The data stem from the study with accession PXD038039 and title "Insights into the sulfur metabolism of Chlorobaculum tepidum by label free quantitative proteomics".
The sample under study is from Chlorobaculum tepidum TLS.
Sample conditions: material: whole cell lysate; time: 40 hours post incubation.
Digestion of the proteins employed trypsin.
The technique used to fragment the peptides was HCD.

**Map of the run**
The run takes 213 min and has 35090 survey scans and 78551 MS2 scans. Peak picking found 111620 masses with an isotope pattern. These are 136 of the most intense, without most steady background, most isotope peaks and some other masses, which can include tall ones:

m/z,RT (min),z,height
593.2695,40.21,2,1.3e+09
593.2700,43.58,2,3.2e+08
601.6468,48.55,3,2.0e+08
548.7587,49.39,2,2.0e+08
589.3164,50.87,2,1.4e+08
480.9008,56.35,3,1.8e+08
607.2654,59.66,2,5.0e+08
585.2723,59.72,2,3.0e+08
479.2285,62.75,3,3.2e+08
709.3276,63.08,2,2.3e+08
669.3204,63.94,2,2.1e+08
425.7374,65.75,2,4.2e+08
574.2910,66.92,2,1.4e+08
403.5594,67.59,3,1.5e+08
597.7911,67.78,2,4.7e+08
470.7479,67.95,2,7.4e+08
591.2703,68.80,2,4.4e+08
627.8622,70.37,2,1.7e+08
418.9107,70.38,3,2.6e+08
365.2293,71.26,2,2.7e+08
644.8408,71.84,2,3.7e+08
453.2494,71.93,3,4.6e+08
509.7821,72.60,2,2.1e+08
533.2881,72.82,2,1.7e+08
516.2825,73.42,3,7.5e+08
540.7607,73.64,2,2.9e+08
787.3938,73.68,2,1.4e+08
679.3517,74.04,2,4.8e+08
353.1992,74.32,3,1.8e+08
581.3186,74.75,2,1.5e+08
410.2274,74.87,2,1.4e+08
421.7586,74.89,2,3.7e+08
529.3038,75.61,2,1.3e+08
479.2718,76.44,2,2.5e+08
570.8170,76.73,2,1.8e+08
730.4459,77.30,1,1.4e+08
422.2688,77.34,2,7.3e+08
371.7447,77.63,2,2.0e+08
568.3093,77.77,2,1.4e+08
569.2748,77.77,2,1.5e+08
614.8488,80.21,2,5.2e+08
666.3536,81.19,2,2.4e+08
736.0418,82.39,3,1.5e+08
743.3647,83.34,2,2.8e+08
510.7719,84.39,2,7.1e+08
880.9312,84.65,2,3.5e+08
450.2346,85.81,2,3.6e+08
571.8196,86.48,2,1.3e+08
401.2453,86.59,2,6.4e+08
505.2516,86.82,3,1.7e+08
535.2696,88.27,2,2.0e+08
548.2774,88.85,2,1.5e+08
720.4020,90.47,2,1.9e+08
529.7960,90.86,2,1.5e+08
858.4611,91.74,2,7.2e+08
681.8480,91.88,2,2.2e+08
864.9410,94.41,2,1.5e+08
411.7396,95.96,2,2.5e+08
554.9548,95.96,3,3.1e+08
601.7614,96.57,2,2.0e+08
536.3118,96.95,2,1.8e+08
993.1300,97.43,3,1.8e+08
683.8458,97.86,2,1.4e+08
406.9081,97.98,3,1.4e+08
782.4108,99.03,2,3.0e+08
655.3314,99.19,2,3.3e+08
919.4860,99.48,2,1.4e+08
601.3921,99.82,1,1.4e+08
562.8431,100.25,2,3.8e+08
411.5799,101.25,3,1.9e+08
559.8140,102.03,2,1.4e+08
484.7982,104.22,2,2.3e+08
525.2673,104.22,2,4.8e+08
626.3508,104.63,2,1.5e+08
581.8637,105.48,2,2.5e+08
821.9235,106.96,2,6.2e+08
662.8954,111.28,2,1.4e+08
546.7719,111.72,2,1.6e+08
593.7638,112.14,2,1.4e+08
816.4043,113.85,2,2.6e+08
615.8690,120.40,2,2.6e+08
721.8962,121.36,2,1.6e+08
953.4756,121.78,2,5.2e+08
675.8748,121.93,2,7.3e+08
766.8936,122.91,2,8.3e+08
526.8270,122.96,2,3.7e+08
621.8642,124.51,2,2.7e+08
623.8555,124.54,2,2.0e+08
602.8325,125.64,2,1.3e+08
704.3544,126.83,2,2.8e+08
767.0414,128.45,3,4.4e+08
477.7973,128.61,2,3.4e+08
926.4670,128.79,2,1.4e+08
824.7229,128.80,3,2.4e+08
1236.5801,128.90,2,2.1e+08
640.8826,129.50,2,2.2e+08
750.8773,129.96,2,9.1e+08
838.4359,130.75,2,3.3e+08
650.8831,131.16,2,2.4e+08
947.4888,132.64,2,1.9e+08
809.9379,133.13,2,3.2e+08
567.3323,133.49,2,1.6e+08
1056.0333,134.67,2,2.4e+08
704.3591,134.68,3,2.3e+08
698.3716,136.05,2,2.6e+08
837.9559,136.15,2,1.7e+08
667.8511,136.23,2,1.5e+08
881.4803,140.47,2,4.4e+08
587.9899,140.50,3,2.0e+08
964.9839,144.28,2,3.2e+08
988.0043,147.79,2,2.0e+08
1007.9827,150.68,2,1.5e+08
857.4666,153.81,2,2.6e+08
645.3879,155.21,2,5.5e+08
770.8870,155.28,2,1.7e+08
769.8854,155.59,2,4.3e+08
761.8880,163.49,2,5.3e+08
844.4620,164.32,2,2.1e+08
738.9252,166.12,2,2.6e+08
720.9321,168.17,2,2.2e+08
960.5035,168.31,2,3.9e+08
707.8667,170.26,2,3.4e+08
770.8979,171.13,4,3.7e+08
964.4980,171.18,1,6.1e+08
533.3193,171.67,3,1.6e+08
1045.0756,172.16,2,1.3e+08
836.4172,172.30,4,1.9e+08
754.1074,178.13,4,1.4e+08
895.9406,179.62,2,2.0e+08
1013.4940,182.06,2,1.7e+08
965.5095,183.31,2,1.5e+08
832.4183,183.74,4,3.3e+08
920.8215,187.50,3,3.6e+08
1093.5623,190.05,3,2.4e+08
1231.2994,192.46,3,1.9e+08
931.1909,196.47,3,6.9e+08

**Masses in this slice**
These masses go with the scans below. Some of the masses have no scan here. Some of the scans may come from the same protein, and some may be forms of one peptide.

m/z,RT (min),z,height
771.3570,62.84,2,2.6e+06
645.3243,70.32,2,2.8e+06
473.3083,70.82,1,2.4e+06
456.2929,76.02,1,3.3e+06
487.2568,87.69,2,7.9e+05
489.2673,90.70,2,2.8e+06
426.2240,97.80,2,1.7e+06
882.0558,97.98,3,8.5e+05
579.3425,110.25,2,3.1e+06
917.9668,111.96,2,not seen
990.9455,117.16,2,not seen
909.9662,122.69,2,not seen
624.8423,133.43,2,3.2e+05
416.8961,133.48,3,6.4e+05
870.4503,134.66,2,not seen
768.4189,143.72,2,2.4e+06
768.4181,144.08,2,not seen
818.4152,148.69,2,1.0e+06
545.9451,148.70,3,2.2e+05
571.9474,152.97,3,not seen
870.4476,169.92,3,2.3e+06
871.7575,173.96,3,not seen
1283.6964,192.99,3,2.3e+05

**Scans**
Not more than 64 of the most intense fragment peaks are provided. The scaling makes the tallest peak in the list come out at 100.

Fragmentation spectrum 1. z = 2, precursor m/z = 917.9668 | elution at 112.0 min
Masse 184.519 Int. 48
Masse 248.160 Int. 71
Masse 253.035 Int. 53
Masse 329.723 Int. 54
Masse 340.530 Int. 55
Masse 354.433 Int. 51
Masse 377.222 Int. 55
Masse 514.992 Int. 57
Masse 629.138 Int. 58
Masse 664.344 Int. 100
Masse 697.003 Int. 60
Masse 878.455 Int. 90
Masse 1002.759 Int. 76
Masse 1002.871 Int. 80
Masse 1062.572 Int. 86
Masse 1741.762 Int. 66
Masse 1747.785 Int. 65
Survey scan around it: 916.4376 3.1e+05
Fragment annotation: y2 248.160 | y9 878.455 | y11 1062.572
Sequence: M(ox)DPTLQAALSASSGQITK, tentative

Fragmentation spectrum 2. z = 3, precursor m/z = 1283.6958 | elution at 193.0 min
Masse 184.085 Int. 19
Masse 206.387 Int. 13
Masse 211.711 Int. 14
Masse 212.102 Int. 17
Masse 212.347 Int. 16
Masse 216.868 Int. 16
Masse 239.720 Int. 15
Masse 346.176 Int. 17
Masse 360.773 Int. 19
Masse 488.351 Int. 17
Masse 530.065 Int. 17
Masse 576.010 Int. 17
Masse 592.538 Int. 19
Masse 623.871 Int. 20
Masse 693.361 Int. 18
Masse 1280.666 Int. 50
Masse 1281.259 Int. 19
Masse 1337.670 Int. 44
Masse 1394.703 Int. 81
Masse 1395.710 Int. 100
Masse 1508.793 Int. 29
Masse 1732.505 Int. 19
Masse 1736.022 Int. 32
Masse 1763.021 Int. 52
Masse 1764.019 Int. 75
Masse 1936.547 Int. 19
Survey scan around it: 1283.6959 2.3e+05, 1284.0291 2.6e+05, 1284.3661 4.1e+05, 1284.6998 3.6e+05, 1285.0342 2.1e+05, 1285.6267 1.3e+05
Fragment annotation: y11 1280.666 | y12 1337.670 | y13 1394.703 | b16 1763.021 | internal GGP 212.102 | internal PTF 346.176 | internal PTFAYI 693.361 | y13 isotope 1395.710 | b16 isotope 1764.019
Sequence: FSPNVILRPIVQDAVLPTFAYIGGPGEISYLAQFR, tentative

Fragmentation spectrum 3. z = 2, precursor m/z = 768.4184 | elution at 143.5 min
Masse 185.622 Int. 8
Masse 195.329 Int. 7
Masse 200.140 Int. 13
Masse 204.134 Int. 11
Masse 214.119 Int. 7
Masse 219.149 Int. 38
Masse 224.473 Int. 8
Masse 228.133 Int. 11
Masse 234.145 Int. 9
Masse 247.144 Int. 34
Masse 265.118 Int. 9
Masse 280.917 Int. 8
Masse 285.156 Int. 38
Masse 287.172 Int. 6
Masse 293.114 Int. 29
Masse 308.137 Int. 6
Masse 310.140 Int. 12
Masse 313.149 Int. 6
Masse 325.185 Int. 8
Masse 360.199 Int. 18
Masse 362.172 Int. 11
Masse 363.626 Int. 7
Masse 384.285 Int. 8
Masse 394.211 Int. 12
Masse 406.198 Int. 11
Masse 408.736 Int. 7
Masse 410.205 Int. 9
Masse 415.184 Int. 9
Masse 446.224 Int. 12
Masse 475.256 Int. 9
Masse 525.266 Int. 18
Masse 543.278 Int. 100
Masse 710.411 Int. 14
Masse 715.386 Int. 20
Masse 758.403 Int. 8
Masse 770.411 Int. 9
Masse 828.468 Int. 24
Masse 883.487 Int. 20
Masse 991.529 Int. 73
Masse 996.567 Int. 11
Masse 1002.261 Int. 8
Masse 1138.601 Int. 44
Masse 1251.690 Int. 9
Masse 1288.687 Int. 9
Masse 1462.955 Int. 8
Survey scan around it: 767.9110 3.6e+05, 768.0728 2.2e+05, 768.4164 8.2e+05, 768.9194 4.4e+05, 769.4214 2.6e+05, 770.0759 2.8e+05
Fragment annotation: y3 360.199 | y6 715.386 | y7 828.468 | y8 991.529 | y9 1138.601 | y10 1251.690 | b3 285.156
Sequence: AVNLFYLNQLGQR, confident
Probably mixed in: FVYEILNLPPDSK (2+), giving y2 234.145 | b2 247.144 | b3 410.205 | y4 446.224 | y5 543.278 | y8 883.487 | y9 996.567 | y11 1288.687

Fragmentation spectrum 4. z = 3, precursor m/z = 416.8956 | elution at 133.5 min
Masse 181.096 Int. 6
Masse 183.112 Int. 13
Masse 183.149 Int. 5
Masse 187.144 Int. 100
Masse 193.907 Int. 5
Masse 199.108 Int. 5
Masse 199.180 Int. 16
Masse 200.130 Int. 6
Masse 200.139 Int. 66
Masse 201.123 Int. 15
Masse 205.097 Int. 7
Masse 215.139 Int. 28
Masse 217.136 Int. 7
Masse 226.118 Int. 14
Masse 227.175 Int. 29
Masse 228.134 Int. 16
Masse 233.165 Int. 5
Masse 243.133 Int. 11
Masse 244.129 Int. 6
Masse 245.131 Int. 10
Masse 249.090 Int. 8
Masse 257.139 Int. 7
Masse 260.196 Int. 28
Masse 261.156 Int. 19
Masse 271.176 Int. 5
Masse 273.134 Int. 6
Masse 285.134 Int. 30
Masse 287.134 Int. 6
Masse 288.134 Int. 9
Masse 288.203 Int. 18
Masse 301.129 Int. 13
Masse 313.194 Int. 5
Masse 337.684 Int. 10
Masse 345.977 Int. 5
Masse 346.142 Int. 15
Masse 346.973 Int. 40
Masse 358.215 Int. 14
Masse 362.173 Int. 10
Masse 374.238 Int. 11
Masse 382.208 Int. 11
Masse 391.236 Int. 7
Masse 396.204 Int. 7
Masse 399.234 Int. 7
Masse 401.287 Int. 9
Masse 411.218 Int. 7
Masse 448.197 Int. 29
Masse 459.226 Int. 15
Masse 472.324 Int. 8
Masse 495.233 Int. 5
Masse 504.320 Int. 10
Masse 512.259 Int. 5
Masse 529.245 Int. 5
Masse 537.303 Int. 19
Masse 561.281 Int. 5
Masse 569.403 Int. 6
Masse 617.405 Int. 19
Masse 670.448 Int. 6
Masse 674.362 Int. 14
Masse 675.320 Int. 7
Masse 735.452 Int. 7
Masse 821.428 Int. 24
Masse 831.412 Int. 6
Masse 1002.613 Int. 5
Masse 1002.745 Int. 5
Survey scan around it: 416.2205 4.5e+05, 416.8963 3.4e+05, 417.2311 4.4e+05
Fragment annotation: y2 261.156 | y3 374.238 | y4 537.303 | y5 674.362 | y5++ 337.684 | y6 821.428 | y6++ 411.218 | b2 201.123 | y2-NH3 244.129 | b2-H2O 183.112
Sequence: SINIFHYLNK, confident

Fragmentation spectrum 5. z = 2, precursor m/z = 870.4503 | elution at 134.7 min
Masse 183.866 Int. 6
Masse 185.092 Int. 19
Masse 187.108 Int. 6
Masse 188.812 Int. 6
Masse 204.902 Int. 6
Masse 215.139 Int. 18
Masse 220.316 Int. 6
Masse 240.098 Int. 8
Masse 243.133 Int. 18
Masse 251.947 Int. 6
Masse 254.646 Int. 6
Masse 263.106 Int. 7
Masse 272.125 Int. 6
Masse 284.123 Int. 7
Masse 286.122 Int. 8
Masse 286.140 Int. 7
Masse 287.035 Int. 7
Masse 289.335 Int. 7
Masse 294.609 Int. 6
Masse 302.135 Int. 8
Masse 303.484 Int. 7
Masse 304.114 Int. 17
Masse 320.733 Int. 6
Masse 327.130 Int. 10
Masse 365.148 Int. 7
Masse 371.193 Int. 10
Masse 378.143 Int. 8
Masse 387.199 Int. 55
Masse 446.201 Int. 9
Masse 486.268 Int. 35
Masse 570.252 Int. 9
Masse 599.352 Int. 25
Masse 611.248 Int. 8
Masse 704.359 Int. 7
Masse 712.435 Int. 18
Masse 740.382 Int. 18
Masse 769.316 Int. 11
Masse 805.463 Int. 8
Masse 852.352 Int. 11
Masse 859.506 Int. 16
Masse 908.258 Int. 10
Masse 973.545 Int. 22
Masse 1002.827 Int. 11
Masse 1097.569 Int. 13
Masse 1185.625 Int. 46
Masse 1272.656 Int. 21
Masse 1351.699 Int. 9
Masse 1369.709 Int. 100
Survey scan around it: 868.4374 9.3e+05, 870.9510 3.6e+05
Fragment annotation: y3 387.199 | y4 486.268 | y5 599.352 | y6 712.435 | y7 859.506 | y8 973.545 | y10 1185.625 | y11 1272.656 | y12 1369.709 | b2 243.133 | b3 371.193 | y12-H2O 1351.699 | y13-H2O++ 740.382 | a2 215.139 | internal PS 185.092 | internal PDN 327.130
Sequence: IEQPSPDNFLIVPDR, confident

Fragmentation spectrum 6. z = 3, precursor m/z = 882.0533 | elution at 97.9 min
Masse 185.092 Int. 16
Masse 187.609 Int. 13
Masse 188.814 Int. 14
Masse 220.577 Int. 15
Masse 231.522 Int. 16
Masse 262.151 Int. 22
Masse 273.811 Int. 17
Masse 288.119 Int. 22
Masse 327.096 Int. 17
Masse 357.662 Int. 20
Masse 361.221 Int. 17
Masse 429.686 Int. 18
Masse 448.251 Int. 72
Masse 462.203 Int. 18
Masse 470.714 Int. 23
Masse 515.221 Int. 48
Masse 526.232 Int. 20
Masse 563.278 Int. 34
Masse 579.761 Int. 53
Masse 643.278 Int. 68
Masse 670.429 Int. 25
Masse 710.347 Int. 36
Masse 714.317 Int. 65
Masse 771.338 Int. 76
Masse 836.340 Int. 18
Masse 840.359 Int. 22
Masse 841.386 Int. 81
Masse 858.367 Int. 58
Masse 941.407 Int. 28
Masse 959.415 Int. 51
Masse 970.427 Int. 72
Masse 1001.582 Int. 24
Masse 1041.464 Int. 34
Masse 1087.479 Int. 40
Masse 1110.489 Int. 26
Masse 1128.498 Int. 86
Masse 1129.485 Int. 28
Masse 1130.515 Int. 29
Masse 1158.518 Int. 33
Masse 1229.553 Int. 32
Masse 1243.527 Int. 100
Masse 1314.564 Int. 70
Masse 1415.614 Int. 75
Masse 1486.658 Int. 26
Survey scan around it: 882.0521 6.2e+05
Fragment annotation: y2 262.151 | y3 361.221 | y4 448.251 | y5 563.278 | y6 710.347 | y7 841.386 | y8 970.427 | y9 1041.464 | y10 1128.498 | y11 1243.527 | y12 1314.564 | y13 1415.614 | y14 1486.658 | b4 515.221 | b6 643.278 | b7 714.317 | b7++ 357.662 | b8 771.338 | b9 858.367 | b9++ 429.686 | b10 959.415 | b11 1087.479 | b12 1158.518 | b12++ 579.761 | b13 1229.553 | y10-H2O 1110.489 | b9-H2O 840.359 | b10-H2O 941.407 | a12 1130.515 | internal TAD 288.119
Sequence: RQDDGAAGSTQAATADSAEMFDSVSR, confident

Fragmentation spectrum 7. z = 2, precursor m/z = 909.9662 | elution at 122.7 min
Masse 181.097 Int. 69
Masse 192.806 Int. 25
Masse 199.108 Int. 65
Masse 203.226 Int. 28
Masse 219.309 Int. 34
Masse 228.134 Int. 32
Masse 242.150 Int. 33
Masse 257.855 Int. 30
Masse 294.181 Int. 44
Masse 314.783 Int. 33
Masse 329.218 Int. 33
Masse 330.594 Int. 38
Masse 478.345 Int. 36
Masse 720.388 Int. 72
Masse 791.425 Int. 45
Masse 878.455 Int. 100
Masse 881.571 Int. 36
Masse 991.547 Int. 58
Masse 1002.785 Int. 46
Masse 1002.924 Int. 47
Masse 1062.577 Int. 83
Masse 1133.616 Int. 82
Fragment annotation: y7 720.388 | y8 791.425 | y9 878.455 | y10 991.547 | y11 1062.577 | y12 1133.616 | internal PT-H2O 181.097 | internal PT 199.108 | internal LQ 242.150
Sequence: MDPTLQAALSASSGQITK, fairly confident

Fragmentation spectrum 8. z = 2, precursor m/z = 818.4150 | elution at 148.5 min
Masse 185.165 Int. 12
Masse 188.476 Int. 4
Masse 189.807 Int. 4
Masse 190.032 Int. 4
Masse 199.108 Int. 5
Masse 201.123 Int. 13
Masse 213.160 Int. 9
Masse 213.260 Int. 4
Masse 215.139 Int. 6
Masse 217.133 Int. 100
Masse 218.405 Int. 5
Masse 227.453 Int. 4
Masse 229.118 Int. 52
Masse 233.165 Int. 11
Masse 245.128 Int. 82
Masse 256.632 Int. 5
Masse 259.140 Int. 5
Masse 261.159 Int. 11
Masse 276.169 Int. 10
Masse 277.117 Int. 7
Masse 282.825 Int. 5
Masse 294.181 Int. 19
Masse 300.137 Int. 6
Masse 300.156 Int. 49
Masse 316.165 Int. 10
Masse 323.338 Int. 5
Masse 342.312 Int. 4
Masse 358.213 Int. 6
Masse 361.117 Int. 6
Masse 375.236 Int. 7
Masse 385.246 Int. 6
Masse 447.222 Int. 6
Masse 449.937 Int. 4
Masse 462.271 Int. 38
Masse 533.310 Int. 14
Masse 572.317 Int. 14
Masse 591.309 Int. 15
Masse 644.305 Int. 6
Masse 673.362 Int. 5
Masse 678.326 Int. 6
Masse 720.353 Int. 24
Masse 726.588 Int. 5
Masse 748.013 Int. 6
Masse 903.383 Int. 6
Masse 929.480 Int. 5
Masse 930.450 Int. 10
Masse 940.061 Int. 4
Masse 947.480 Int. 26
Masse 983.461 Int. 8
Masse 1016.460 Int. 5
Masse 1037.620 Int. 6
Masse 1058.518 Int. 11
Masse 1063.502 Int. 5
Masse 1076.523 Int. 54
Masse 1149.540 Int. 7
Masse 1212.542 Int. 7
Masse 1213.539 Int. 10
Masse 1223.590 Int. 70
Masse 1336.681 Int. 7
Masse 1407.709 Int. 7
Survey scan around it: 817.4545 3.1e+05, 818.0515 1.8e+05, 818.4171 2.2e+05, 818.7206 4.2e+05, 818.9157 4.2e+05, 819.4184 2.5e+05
Fragment annotation: y2 276.169 | y3 375.236 | y5 591.309 | y6 720.353 | y8 947.480 | y9 1076.523 | y10 1223.590 | y11 1336.681 | y12 1407.709 | b2 229.118 | b3 300.156 | y2-NH3 259.140 | y3-NH3 358.213 | y8-NH3 930.450 | y9-H2O 1058.518 | a2 201.123 | internal LF-CO 233.165 | internal LF 261.159 | internal FE 277.117 | internal DALF 447.222
Sequence: LDALFEQVESEVTR, confident

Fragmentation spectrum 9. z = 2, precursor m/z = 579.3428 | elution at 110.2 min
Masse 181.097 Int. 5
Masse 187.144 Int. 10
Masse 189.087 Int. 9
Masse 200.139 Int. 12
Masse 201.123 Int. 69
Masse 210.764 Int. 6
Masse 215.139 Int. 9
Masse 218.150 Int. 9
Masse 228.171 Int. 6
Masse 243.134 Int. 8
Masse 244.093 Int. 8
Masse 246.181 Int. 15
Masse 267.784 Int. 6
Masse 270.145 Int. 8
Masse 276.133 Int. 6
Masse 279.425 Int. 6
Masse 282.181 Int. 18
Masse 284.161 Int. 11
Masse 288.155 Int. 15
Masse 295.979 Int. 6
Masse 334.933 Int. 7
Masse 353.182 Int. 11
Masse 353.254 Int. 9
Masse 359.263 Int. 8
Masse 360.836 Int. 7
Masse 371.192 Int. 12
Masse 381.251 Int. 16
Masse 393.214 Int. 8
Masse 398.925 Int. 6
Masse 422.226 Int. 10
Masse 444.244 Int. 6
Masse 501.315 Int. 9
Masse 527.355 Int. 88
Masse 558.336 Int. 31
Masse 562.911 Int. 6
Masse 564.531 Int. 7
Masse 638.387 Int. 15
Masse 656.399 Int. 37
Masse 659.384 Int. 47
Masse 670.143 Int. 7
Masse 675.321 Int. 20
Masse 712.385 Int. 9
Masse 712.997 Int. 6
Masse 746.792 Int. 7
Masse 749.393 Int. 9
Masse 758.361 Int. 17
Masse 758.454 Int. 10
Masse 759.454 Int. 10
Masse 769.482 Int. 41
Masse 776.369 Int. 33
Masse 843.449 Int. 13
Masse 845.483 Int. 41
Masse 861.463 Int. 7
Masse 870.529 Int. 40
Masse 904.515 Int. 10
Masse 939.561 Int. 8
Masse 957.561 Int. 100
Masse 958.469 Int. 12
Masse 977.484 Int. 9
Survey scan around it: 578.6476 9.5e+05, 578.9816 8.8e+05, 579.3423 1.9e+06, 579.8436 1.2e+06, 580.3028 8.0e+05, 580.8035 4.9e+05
Fragment annotation: y2 246.181 | y3 359.263 | y5 527.355 | y6 656.399 | y7 769.482 | y8 870.529 | y9 957.561 | b2 201.123 | b3 288.155 | y2-H2O 228.171 | y6-H2O 638.387 | b3-H2O 270.145 | b4-H2O 371.192 | internal TL-CO 187.144 | internal ST 189.087 | internal TL 215.139 | internal LE 243.134 | internal PAL 282.181 | internal PALV 381.251
Sequence: SLSTLEPALVK, confident
Probably mixed in: FRAGQDTISVTGNVLR (3+), giving y4 501.315 | y5 558.336 | y6 659.384 | b6 675.321 | y7 758.454 | b7 776.369 | y8 845.483

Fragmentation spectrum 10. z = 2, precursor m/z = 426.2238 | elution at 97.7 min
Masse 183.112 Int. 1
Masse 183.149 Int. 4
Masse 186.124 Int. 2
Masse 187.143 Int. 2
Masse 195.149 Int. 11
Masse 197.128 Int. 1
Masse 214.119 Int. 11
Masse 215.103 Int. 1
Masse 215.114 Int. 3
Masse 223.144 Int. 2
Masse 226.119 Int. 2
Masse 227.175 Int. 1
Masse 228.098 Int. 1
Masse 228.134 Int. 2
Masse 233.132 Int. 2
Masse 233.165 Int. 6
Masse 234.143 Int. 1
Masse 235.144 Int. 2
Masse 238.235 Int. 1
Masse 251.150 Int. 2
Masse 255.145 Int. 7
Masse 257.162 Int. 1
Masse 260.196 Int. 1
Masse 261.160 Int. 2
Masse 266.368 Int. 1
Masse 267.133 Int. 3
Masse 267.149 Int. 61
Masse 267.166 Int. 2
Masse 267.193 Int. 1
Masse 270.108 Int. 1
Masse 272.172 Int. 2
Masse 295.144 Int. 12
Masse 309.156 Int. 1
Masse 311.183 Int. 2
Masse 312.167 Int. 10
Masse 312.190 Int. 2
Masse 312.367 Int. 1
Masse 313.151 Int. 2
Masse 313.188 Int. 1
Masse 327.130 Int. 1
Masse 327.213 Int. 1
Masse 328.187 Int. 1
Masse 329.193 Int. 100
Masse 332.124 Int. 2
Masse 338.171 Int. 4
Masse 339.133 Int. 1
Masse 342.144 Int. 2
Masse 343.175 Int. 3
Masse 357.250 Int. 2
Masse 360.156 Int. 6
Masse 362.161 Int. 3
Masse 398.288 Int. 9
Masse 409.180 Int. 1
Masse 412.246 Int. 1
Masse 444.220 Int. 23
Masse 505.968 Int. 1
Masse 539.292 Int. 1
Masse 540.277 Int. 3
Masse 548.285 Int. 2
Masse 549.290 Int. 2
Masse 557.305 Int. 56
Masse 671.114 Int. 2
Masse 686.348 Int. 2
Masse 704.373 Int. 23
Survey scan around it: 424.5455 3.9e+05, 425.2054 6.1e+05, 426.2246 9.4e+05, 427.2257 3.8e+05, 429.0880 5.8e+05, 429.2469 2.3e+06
Fragment annotation: y2 272.172 | y3 329.193 | y4 444.220 | y5 557.305 | y6 704.373 | b2 295.144 | y2-NH3 255.145 | y3-H2O 311.183 | y3-NH3 312.167 | y5-H2O 539.292 | y5-NH3 540.277 | a2 267.149 | internal FI-CO 233.165 | internal FI 261.160 | internal DGP 270.108
Sequence: FFIDGPR, confident

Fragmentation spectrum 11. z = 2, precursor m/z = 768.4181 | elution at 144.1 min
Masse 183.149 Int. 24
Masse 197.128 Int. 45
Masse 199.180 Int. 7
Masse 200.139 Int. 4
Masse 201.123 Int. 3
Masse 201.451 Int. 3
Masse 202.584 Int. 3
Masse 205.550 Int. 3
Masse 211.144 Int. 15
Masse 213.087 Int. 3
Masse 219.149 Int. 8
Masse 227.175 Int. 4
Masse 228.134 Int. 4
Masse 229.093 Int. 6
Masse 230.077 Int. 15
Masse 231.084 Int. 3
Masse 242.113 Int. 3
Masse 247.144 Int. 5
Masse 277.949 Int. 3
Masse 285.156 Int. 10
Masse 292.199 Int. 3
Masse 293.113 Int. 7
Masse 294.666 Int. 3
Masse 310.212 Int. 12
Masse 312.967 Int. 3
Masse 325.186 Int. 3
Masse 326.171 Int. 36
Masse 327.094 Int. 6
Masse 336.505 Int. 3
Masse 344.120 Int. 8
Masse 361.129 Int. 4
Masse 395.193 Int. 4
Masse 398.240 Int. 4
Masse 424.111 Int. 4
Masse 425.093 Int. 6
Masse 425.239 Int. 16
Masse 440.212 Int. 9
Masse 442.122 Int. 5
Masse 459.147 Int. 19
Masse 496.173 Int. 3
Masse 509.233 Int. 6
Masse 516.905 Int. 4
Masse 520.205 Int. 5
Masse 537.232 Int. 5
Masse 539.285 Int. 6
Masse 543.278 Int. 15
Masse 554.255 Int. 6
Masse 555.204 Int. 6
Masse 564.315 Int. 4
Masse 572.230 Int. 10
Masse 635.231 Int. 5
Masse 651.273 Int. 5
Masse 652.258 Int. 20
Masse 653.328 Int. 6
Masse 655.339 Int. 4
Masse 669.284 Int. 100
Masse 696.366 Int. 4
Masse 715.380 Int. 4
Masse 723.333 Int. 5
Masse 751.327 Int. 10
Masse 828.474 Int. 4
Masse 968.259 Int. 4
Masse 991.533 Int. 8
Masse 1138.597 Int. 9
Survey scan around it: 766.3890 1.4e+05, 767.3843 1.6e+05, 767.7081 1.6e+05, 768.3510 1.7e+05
The same precursor as scan 3. Recurring here: scan 3's b3, y6, y7, y8 and y9.
Fragment annotation: y6 715.380 | y7 828.474 | y8 991.533 | y9 1138.597 | b3 285.156 | b4 398.240
Sequence: AVNLFYLNQLGQR, fairly confident

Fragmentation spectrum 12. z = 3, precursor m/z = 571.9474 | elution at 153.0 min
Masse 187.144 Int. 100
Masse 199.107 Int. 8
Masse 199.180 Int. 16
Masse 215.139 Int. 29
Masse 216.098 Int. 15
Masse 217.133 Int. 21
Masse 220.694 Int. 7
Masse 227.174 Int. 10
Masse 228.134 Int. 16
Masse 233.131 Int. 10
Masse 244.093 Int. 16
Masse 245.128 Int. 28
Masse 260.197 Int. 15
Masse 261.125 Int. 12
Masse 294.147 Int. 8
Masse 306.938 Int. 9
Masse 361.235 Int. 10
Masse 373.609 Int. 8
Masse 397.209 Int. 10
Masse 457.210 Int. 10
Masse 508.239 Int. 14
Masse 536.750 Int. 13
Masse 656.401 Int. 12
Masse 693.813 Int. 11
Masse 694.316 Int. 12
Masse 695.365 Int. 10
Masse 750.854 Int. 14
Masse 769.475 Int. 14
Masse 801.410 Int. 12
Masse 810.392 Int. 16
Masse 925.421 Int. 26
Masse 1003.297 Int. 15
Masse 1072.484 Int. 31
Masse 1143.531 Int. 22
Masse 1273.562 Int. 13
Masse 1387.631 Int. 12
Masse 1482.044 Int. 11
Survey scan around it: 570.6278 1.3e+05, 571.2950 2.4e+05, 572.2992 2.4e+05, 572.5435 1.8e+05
Fragment annotation: y5 695.365 | y6 810.392 | y7 925.421 | y8 1072.484 | y8++ 536.750 | y9 1143.531 | y11++ 693.813 | b2 215.139 | a2 187.144 | internal IL-CO 199.180 | internal NE-CO 216.098 | internal IL 227.174 | internal LN 228.134 | internal NE 244.093 | y11++ isotope 694.316
Sequence: TILNEAFDDFMNKR, confident

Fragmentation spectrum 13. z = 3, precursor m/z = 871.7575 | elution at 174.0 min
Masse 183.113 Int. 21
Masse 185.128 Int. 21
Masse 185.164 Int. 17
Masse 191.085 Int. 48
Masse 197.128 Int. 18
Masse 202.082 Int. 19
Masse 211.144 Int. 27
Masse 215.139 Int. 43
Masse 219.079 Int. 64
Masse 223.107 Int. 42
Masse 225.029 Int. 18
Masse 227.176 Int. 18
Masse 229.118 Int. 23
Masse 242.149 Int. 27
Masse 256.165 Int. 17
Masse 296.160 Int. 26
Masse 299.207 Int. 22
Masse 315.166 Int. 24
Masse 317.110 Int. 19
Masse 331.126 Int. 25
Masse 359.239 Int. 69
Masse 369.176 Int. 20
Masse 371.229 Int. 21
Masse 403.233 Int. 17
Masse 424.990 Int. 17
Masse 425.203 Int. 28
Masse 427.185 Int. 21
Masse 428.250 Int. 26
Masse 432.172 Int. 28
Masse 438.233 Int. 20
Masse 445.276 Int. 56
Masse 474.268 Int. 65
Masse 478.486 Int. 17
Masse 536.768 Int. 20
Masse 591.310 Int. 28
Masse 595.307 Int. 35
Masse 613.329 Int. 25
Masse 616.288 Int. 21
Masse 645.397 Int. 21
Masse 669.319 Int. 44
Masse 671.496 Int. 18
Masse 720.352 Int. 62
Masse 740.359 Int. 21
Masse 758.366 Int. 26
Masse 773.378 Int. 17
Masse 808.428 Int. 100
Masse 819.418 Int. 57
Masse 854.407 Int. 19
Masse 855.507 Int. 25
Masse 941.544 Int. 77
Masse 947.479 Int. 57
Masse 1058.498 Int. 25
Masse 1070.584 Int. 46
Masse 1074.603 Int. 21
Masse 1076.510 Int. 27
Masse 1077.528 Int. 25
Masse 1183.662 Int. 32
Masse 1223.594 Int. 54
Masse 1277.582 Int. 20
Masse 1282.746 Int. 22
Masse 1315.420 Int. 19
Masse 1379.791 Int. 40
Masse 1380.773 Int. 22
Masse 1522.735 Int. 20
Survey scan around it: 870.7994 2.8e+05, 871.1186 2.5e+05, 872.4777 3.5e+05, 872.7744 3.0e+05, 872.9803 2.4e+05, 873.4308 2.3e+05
Fragment annotation: y5 591.310 | y5++ 296.160 | y6 720.352 | y7 819.418 | y8 947.479 | y9 1076.510 | y10 1223.594 | y13 1522.735 | b2 219.079 | a2 191.085 | internal SGG 202.082 | internal SGGD 317.110 | internal DSQ 331.126 | internal KLDA 428.250
Sequence: SMVSGGDSQKLDALFEQVESEVTR with an M+1 precursor, fairly confident

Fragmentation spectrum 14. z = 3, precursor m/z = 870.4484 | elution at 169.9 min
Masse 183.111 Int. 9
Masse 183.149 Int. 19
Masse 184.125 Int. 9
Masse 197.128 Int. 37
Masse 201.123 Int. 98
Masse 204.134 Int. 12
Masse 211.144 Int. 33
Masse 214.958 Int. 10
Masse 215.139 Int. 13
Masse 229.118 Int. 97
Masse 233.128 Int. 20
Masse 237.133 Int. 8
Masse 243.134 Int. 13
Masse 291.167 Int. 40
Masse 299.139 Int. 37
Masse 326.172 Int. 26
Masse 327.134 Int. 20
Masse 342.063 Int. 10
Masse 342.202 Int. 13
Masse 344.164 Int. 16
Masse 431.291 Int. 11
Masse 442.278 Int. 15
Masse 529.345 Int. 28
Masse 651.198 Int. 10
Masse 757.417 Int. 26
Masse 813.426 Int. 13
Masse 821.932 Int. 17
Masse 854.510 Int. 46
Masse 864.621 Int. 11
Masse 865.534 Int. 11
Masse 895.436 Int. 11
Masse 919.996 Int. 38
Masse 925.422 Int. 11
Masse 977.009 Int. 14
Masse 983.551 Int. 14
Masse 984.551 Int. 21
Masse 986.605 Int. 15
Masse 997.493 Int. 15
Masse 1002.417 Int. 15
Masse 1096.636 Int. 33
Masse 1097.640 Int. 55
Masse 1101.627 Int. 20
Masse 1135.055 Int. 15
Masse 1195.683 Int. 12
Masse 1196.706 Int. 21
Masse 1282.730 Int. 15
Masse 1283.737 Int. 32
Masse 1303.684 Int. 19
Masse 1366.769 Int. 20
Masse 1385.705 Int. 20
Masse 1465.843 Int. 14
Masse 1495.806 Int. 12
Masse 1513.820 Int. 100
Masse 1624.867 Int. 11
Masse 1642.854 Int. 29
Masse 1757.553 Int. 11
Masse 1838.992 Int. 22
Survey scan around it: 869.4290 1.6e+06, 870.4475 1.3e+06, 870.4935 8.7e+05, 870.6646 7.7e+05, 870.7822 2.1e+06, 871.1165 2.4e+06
Fragment annotation: y2 204.134 | y3 291.167 | y9 986.605 | y10 1101.627 | y12 1303.684 | y14 1513.820 | y14++ 757.417 | y15 1642.854 | y15++ 821.932 | y17 1838.992 | y17++ 919.996 | y18++ 977.009 | b2 229.118 | b3 342.202 | y14-H2O 1495.806 | y15-H2O 1624.867 | y15-NH3++ 813.426 | a2 201.123 | internal PV 197.128 | internal IE-CO 215.139 | internal IE 243.134 | internal PVE 326.172
Sequence: DLIEGENPVEPLSDDRLAELLSGK, fairly confident
Probably mixed in: LPVM(ox)SVLEPLDAVALR (2+), giving b2 211.144 | y5 529.345 | y8 854.510 | y9 983.551 | y10 1096.636 | y12 1282.730

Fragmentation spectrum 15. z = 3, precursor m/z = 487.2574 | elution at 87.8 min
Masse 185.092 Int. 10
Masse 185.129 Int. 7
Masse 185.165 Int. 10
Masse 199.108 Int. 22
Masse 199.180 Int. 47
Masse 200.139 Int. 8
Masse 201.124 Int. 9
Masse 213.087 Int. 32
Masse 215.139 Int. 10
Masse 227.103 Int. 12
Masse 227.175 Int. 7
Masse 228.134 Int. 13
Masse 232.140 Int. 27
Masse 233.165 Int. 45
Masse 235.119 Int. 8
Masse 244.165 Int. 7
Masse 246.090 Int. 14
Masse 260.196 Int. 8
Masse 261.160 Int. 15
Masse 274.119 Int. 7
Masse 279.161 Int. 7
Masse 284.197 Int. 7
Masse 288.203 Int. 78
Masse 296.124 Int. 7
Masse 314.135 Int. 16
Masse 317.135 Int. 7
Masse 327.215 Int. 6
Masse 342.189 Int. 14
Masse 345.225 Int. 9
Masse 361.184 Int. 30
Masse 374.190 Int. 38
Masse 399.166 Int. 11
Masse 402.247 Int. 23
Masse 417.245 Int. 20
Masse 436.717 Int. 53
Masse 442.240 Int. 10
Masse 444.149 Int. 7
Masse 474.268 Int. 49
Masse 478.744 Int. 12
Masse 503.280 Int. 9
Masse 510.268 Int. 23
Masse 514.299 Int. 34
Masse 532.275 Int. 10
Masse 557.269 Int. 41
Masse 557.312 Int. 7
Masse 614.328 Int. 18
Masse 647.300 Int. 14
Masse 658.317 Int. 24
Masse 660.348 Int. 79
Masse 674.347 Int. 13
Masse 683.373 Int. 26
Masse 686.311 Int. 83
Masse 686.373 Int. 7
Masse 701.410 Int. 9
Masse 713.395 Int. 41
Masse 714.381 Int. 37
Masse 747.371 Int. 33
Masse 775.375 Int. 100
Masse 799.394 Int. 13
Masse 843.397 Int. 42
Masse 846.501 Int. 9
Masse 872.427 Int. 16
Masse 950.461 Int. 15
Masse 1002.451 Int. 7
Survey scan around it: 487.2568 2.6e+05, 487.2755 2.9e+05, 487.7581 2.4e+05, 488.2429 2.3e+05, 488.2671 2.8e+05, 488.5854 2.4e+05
Fragment annotation: none made
Sequence: unassigned
Several fragments fit a peptide of similar m/z: TPDWLEGR (2+), giving b2 199.108 | y2 232.140 | b3 314.135 | y3 361.184 | y4 474.268 | y5 660.348 | y6 775.375 | y7 872.427

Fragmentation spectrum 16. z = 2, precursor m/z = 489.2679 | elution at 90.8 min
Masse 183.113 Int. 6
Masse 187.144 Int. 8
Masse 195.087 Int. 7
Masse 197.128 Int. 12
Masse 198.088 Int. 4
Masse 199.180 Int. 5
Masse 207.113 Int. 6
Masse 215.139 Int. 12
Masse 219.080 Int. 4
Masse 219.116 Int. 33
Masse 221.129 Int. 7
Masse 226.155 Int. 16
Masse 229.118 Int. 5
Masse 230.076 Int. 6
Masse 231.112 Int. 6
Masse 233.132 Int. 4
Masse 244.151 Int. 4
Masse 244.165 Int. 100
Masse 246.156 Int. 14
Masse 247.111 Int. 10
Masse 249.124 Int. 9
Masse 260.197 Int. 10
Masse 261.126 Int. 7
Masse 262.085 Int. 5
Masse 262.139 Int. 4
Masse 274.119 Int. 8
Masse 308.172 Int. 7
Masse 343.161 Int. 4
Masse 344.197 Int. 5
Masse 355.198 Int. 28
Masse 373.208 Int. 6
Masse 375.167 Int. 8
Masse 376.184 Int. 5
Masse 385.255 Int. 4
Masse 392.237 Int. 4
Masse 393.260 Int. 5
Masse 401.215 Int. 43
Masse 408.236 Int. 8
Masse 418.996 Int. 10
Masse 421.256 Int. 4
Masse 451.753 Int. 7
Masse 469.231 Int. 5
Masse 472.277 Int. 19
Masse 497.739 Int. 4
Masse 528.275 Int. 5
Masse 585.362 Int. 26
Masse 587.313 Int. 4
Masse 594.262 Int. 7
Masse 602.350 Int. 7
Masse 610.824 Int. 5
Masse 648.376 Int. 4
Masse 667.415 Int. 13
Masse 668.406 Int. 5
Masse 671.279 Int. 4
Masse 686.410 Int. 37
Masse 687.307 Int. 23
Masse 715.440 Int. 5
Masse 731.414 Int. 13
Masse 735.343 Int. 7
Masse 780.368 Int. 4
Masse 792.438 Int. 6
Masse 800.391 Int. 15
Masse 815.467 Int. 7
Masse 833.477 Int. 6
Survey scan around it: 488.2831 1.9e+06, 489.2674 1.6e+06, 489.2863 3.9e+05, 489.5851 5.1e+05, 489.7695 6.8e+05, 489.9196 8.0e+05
Fragment annotation: y2 244.165 | y3 373.208 | y4 472.277 | y5 585.362 | y6 686.410 | y7 833.477 | y2-H2O 226.155 | y3-H2O 355.198 | y7-H2O 815.467 | y7-H2O++ 408.236 | y8-H2O++ 451.753 | b3-H2O 274.119 | b4-H2O 375.167
Sequence: GSFTLVEPK, confident

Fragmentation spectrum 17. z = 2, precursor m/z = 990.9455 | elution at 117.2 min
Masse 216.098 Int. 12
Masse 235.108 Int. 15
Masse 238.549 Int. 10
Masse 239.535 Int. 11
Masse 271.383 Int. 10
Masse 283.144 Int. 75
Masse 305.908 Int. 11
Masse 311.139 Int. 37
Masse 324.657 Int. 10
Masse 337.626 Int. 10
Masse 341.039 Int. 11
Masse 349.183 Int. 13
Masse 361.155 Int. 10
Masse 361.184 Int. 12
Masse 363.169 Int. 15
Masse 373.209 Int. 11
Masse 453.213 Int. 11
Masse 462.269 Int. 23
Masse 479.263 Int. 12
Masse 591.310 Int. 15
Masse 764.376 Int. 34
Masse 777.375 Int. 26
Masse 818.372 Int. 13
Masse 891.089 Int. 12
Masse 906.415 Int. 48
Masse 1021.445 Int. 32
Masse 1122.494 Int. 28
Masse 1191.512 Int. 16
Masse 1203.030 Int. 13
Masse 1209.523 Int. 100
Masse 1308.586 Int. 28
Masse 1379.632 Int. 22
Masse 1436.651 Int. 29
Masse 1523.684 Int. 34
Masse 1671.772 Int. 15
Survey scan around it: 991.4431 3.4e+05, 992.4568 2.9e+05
Fragment annotation: y3 349.183 | y4 462.269 | y5 591.310 | y7 777.375 | y8 906.415 | y9 1021.445 | y10 1122.494 | y11 1209.523 | y12 1308.586 | y13 1379.632 | y14 1436.651 | y15 1523.684 | b2 311.139 | y11-H2O 1191.512 | a2 283.144 | internal SGA 216.098 | internal FS 235.108 | internal FSGA 363.169
Sequence: YFFSGAVSTDEGEELSSR, confident

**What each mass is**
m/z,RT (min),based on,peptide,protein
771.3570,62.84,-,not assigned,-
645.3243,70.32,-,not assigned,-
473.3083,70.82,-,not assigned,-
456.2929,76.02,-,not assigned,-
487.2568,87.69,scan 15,not assigned,-
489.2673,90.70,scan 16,GSFTLVEPK,bshC
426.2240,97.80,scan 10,FFIDGPR,rpoN
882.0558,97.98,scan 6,RQDDGAAGSTQAATADSAEMFDSVSR,rpoN
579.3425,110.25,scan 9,SLSTLEPALVK,bshC
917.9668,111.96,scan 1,M(ox)DPTLQAALSASSGQITK (uncertain),"bshC, if the peptide is right"
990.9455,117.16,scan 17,YFFSGAVSTDEGEELSSR,rpoN
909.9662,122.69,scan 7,MDPTLQAALSASSGQITK,bshC
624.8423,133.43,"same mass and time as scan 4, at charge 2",SINIFHYLNK,bshC
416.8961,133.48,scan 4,SINIFHYLNK,bshC
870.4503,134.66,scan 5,IEQPSPDNFLIVPDR,bshC
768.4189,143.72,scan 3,AVNLFYLNQLGQR,bshC
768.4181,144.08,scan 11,AVNLFYLNQLGQR,bshC
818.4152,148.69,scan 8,LDALFEQVESEVTR,bshC
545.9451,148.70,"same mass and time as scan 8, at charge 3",LDALFEQVESEVTR,bshC
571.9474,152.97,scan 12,TILNEAFDDFMNKR,rpoN
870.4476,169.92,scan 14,DLIEGENPVEPLSDDRLAELLSGK,rpoN
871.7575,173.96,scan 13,SMVSGGDSQKLDALFEQVESEVTR with an M+1 precursor,bshC
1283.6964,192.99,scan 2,FSPNVILRPIVQDAVLPTFAYIGGPGEISYLAQFR (uncertain),"bshC, if the peptide is right"

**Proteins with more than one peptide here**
- Scans 3, 4, 5, 7, 8, 9, 11, 13 and 16: 8 peptides of Putative cysteine ligase BshC (bshC, Q8KC68). These scans cover residues 292-304, 307-321, 391-399, 435-487 and 528-537 of its 563 residues. Scans 1 and 2 may belong here too.
- Scans 6, 10, 12, 14 and 17: 5 peptides of RNA polymerase sigma-54 factor (rpoN, Q8KD61). These scans cover residues 53-78, 224-237, 361-367, 408-425 and 433-456 of its 484 residues.